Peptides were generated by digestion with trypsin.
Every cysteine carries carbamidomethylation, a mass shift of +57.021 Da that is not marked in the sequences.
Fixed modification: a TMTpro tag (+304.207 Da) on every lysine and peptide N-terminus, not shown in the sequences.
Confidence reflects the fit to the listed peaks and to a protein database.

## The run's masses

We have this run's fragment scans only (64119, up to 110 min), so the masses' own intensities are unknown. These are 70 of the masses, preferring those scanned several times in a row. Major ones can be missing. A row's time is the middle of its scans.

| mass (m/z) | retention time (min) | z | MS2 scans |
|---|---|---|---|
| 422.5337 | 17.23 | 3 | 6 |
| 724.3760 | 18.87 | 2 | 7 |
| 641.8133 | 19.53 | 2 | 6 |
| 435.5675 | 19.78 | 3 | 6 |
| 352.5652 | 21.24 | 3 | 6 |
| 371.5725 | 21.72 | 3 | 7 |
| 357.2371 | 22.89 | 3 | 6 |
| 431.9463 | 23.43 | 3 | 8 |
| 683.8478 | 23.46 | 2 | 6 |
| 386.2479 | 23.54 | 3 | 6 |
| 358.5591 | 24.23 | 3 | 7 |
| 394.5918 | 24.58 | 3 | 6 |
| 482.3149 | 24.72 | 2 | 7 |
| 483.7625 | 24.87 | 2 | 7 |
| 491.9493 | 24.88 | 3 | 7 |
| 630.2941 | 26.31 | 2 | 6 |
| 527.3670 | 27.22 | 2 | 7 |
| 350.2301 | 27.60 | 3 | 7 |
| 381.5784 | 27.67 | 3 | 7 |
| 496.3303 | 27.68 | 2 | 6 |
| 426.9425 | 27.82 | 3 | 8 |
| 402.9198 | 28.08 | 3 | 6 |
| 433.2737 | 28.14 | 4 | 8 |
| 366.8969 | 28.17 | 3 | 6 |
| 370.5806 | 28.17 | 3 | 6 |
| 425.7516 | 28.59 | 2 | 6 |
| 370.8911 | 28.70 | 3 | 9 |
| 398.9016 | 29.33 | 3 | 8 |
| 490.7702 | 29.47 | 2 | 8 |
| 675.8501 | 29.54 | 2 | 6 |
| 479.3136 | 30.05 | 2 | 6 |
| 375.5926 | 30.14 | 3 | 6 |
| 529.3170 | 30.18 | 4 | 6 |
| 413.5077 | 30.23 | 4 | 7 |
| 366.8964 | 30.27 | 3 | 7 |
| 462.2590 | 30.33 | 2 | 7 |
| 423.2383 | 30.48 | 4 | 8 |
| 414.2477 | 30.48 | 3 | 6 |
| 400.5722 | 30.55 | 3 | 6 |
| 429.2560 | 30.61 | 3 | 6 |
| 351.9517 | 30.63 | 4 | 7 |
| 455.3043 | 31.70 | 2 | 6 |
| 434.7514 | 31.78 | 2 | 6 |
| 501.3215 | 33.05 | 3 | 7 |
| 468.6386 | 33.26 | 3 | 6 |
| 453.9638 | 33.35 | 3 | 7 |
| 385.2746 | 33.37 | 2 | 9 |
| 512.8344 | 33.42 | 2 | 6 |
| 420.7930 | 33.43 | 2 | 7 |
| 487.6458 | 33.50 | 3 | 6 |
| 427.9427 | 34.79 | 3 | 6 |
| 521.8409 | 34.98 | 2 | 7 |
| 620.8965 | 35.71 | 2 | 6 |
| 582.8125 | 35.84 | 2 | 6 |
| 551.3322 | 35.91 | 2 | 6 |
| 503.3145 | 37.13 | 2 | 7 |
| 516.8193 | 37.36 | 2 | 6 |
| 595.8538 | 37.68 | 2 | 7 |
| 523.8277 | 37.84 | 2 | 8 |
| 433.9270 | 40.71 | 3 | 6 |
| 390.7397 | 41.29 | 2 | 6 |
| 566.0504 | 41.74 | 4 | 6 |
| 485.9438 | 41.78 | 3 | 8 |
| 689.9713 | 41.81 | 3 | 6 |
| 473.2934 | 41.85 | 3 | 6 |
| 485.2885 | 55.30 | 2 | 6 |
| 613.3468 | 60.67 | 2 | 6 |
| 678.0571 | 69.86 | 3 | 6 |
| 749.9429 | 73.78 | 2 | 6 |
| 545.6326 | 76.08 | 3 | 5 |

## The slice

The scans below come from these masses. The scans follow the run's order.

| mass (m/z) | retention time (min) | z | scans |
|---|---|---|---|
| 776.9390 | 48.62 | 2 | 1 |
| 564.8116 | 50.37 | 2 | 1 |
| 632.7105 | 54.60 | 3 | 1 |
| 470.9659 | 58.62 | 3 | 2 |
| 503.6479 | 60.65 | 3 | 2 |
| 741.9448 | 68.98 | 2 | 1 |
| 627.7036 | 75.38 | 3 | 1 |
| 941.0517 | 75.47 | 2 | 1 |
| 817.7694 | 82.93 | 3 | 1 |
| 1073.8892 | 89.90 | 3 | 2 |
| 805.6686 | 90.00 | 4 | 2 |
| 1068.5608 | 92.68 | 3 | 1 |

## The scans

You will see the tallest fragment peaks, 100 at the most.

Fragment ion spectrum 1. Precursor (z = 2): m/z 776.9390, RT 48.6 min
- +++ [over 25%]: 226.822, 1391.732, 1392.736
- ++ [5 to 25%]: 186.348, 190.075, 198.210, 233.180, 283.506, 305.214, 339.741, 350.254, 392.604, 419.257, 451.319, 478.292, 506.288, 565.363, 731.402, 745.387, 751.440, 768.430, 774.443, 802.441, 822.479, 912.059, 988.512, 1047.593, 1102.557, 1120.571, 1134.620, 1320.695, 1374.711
Peptide: NSPQAWNK (confidence 0.99)
Matched peaks:
intact tag 305.214
b1 419.257
y1 451.319
a2 478.292
b2 506.288
y2 565.363
b4 731.402
y3 751.440
parent-NH3^2+ 768.430
a5 774.443
b5 802.441
y4 822.479
b6 988.512
y6 1047.593
b7 1102.557
y7 1134.620

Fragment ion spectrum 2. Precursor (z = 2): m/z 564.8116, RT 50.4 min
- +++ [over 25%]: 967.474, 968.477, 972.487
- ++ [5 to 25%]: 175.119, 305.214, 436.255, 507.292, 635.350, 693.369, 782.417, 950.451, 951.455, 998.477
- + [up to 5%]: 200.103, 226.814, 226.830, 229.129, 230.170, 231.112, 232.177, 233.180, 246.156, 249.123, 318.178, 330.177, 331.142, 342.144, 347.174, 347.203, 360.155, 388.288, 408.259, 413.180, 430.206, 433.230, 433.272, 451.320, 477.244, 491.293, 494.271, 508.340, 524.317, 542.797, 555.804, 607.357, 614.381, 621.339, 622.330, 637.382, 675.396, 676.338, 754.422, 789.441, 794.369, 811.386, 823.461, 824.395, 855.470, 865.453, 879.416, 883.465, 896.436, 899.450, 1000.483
Peptide: MAQFTAR (confidence 0.99)
Matched peaks:
y1 175.119
y2-NH3 229.129
y2 246.156
intact tag 305.214
y3-NH3 330.177
y3 347.203
a1 408.259
b1 436.255
y4-NH3 477.244
y4 494.271
b2 507.292
parent-H2O^2+ 555.804
a3 607.357
y5 622.330
b3 635.350
y6-NH3 676.338
y6 693.369
a4 754.422
b4 782.417
a5 855.470
b5-H2O 865.453
b5 883.465

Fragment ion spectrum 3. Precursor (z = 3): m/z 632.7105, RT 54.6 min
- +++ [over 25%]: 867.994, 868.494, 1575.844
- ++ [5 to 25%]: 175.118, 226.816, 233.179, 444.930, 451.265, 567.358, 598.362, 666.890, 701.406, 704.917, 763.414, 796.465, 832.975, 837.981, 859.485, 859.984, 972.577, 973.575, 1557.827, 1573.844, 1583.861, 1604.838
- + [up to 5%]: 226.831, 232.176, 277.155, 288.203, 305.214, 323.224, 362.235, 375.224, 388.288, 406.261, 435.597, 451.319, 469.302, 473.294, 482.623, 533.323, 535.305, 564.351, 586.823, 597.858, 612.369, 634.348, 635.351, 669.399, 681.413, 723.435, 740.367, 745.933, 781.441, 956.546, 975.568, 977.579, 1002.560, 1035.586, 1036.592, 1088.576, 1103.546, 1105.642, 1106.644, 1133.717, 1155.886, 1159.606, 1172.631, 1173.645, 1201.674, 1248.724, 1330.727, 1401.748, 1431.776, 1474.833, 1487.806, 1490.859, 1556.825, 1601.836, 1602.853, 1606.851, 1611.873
Peptide: TEIDKHIYLR (confidence 0.99)
Matched peaks:
y1 175.118
y2 288.203
intact tag 305.214
b1 406.261
y3 451.265
b2 535.305
y4 564.351
y6^2+ 567.358
b5^2+ 598.362
b6^2+ 666.890
y8^2+ 681.413
y5 701.406
b7^2+ 723.435
y9^2+ 745.933
b4 763.414
y6 1133.717
y7 1248.724
y9 1490.859

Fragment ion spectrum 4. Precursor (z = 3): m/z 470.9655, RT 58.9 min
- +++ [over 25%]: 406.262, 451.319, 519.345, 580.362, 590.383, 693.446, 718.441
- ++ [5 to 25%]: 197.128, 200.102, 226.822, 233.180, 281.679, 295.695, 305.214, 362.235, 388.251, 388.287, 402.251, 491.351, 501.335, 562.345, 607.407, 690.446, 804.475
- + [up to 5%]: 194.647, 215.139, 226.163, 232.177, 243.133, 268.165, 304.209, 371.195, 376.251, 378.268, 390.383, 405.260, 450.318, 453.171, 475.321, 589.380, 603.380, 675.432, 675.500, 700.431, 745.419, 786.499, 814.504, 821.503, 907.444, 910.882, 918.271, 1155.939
Peptide: TIAQLEK (confidence 0.99)
Matched peaks:
AQ internal 200.102
LE-CO internal 215.139
y1^2+ 226.163
LE internal 243.133
y2-H2O^2+ 281.679
intact tag 305.214
QLE internal 371.195
a1 378.268
y4-H2O^2+ 402.251
b1 406.262
y1 451.319
a2 491.351
b2-H2O 501.335
b2 519.345
y2-H2O 562.345
y2 580.362
b3 590.383
y3-H2O 675.432
a4 690.446
y3 693.446
b4-H2O 700.431
b4 718.441
y4-NH3 804.475
b5-NH3 814.504
y4 821.503

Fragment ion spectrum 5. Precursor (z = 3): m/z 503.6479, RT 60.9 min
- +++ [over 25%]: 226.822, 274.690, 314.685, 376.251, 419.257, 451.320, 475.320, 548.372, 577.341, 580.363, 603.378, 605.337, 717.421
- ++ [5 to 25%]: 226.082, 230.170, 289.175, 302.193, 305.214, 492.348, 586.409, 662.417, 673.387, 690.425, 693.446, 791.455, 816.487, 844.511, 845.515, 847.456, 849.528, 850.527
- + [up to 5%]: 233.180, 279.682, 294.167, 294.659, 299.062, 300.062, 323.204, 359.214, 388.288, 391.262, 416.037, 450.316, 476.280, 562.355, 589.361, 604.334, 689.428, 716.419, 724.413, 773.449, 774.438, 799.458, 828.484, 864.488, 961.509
Peptide: AVQNVLEK (confidence 0.99)
Matched peaks:
intact tag 305.214
b1 376.251
y1 451.320
b2 475.320
y2-H2O 562.355
y2 580.363
b3 603.378
a4 689.428
y3 693.446
b4 717.421
b5-NH3 799.458
b5 816.487

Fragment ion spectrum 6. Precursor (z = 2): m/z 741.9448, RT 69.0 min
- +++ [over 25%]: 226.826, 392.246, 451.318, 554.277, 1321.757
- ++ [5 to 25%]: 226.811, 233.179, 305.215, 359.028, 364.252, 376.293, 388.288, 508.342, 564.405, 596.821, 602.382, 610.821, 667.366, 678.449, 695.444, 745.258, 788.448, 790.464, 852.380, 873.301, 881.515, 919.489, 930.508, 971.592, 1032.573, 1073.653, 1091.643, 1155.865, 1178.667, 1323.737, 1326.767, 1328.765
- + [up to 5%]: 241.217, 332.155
Peptide: SPIGEMIK (confidence 0.99)
Matched peaks:
intact tag 305.215
a1 364.252
b1 392.246
y1 451.318
y2 564.405
b3 602.382
y3 695.444
b5 788.448
y5 881.515
b6 919.489
b7 1032.573
y7 1091.643

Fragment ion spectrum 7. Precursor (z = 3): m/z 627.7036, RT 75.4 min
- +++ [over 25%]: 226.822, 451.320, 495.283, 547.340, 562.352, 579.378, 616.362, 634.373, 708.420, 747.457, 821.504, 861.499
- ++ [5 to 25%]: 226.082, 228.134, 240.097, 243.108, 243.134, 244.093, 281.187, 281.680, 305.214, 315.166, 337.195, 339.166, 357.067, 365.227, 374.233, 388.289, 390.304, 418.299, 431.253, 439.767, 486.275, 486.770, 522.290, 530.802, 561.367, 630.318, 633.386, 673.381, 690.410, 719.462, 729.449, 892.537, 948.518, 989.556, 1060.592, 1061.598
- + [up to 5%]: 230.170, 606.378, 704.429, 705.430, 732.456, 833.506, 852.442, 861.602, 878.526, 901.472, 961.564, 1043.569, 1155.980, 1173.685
Peptide: LESLNQALEQK (confidence 0.99)
Matched peaks:
LN internal 228.134
NQ internal 243.108
LE internal 243.134
y2-NH3^2+ 281.680
intact tag 305.214
SLN internal 315.166
a1 390.304
b1 418.299
y1 451.320
b2 547.340
y2-H2O 561.367
y2-NH3 562.352
y2 579.378
a3 606.378
b3-H2O 616.362
b3 634.373
y3-H2O 690.410
y3 708.420
a4 719.462
b4-H2O 729.449
b4 747.457
y4 821.504
a5 833.506
b5 861.499
y5 892.537
a6 961.564
b6 989.556
b7-NH3 1043.569
b7 1060.592
b7 isotope 1061.598
b8 1173.685

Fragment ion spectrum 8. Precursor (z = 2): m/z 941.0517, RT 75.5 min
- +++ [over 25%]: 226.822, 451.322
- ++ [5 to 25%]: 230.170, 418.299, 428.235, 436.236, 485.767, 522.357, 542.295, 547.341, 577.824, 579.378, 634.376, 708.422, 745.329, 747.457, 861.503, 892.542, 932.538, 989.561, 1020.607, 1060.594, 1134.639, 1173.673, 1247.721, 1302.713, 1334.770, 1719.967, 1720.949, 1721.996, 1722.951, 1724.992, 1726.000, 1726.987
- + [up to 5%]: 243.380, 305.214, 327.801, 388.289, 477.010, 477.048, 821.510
The same neutral mass as scan 7, at another charge and at about the same time. Shared peaks include that scan's b6, b7, b8, y1, y2, y3, y4 and y5.
Peptide: LESLNQALEQK (confidence 0.99)
Matched peaks:
intact tag 305.214
b1 418.299
y1 451.322
b2 547.341
y2 579.378
b3 634.376
y3 708.422
b4 747.457
y4 821.510
b5 861.503
y5 892.542
parent-NH3^2+ 932.538
b6 989.561
y6 1020.607
b7 1060.594
y7 1134.639
b8 1173.673
y8 1247.721
b9 1302.713
y9 1334.770

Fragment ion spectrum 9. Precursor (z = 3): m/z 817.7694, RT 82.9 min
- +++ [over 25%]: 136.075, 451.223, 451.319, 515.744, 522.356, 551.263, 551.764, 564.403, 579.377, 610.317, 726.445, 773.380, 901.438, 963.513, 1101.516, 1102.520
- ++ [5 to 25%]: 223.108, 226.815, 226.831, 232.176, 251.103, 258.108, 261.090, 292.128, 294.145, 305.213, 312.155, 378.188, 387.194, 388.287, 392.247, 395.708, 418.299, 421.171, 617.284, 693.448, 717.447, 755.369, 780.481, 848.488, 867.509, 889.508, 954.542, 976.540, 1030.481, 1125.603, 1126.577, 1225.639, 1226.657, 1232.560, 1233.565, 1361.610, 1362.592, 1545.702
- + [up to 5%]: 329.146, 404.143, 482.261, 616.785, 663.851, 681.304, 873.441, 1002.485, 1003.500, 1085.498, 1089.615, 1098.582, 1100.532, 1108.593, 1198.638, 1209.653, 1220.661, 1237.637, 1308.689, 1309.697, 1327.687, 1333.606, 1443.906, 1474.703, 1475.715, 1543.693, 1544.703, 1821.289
Peptide: LLGEMDYVTGNSSSELK (confidence 0.99)
Matched peaks:
imm Y 136.075
intact tag 305.213
b1 418.299
y1 451.319
y2 564.403
y3 693.448
b4 717.447
y4 780.481
b5 848.488
y5 867.509
y6 954.542
b6 963.513
a7 1098.582
y8 1125.603
b7 1126.577
b8 1225.639
y9 1226.657
b9-H2O 1308.689
b9-H2O isotope 1309.697
Apparently also in the isolation window: SMSYQEAMELSYFGAK [z=3] - y2 522.356, y3 579.377, b3 610.317, y4 726.445, b4 773.380, y5 889.508, b5 901.438, y6 976.540, b6 1030.481, b7 1101.516, b8 1232.560, b9 1361.610

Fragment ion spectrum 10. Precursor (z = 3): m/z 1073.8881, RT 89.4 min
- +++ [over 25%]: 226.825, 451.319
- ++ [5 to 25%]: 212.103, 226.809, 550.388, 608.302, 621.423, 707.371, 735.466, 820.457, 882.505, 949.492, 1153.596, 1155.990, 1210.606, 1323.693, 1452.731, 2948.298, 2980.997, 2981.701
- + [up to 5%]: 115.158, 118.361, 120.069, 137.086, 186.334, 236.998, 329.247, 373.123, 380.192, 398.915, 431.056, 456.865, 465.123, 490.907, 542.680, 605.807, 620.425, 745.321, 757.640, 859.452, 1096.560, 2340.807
Peptide: GMDVLEFGGIEPNPAYETLM[Oxidation]NAVK (confidence 0.99)
Matched peaks:
PNPA internal 380.192
y1 451.319
y2 550.388
b3 608.302
y3 621.423
b4 707.371
y4 735.466
b5 820.457
y5 882.505
b6 949.492
b7 1096.560
b8 1153.596
b9 1210.606
b10 1323.693
b11 1452.731

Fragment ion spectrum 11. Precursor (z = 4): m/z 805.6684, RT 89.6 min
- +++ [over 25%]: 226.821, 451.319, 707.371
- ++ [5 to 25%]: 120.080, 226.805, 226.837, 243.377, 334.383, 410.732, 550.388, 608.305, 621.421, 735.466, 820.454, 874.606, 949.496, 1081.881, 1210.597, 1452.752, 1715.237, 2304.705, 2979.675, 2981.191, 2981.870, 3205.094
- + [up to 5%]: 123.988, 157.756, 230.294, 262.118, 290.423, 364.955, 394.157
Same neutral mass as scan 10, at another charge and at about the same time. The peaks in common include scan 10's b4, b5, b6, b9, y1, y2, y3 and y4.
Peptide: GMDVLEFGGIEPNPAYETLM[Oxidation]NAVK (confidence 0.90)
Matched peaks:
imm F 120.080
FGG internal 262.118
YET internal 394.157
y1 451.319
y2 550.388
b3 608.305
y3 621.421
b4 707.371
y4 735.466
b5 820.454
b6 949.496
b9 1210.597

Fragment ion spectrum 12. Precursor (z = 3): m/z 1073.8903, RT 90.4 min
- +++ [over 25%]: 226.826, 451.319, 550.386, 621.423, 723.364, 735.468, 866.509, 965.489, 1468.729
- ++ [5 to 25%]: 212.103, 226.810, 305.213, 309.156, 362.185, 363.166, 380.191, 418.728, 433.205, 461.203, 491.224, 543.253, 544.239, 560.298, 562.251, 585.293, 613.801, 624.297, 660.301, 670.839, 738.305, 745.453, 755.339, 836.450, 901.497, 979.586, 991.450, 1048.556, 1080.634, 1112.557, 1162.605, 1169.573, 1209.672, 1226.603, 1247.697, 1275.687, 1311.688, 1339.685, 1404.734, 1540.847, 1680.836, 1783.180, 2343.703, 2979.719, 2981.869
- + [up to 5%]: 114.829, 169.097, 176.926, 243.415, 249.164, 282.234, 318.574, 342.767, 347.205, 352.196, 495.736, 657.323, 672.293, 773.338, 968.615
The same neutral mass as scan 11, at another charge. A modification may sit on another residue here, which would move the fragments between the two sites. Shared peaks include scan 11's y1, y2, y3 and y4.
Peptide: GM[Oxidation]DVLEFGGIEPNPAYETLMNAVK (confidence 0.99)
Matched peaks:
PA internal 169.097
PN internal 212.103
intact tag 305.213
PNP internal 309.156
PNPA internal 380.191
y1 451.319
PAYE internal 461.203
PNPAY internal 543.253
y2 550.386
b3-CH4SO 560.298
PAYET internal 562.251
y3 621.423
b3 624.297
PNPAYE internal 672.293
b4 723.364
y4 735.468
b5 836.450
y5 866.509
b6-CH4SO 901.497
b6 965.489
y6 979.586
b7-CH4SO 1048.556
y7 1080.634
b7 1112.557
b9-CH4SO 1162.605
b8 1169.573
y8 1209.672
b9 1226.603
b10-CH4SO 1275.687
a10 1311.688
b10 1339.685
b11-CH4SO 1404.734
b11 1468.729
y11 1540.847

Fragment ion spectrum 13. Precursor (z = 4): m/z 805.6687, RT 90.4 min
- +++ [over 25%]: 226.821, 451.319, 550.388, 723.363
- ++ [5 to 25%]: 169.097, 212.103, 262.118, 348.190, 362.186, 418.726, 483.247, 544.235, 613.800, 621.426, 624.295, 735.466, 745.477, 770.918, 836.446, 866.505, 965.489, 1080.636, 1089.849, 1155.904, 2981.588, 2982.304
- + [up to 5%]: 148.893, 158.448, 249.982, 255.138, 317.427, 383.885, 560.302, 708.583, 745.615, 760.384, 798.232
Same precursor as scan 11. A modification may sit on another residue here, which would move the fragments between the two sites. The peaks in common include that scan's y1, y2, y3 and y4.
Peptide: GM[Oxidation]DVLEFGGIEPNPAYETLMNAVK (confidence 0.90)
Matched peaks:
PA internal 169.097
PN internal 212.103
FGG internal 262.118
y1 451.319
y2 550.388
b3-CH4SO 560.302
y3 621.426
b3 624.295
b4 723.363
y4 735.466
y11^2+ 770.918
b5 836.446
y5 866.505
b6 965.489
y7 1080.636

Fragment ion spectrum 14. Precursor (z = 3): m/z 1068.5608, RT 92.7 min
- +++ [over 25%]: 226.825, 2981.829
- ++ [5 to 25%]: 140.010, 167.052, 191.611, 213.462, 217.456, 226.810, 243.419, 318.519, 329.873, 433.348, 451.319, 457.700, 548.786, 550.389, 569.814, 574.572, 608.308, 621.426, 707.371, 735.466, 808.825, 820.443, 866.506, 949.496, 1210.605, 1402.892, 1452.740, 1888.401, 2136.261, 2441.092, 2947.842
Relative to scan 10, this peptide measures about 15.98 Da lighter. Shared peaks include scan 10's b4, b6, b9, b11, y1, y2, y3 and y4. Moved by the same mass: scan 10's y5 to 866.506.
Peptide: GMDVLEFGGIEPNPAYETLMNAVK (confidence 0.90)
Matched peaks:
y1 451.319
y2 550.389
b3 608.308
y3 621.426
b4 707.371
y4 735.466
y5 866.506
b6 949.496
b9 1210.605
b11 1452.740

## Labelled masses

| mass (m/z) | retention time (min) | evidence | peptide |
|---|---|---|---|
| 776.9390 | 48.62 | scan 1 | NSPQAWNK |
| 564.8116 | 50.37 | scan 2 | MAQFTAR |
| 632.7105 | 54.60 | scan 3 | TEIDKHIYLR |
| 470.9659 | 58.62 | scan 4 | TIAQLEK |
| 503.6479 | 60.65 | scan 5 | AVQNVLEK |
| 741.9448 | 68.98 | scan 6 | SPIGEMIK |
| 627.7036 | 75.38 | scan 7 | LESLNQALEQK |
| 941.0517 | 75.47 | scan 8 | LESLNQALEQK |
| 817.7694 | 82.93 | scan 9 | LLGEMDYVTGNSSSELK |
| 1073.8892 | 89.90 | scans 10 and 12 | GM[Oxidation]DVLEFGGIEPNPAYETLMNAVK |
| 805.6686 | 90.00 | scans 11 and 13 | GM[Oxidation]DVLEFGGIEPNPAYETLMNAVK |
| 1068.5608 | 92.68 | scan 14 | GMDVLEFGGIEPNPAYETLMNAVK |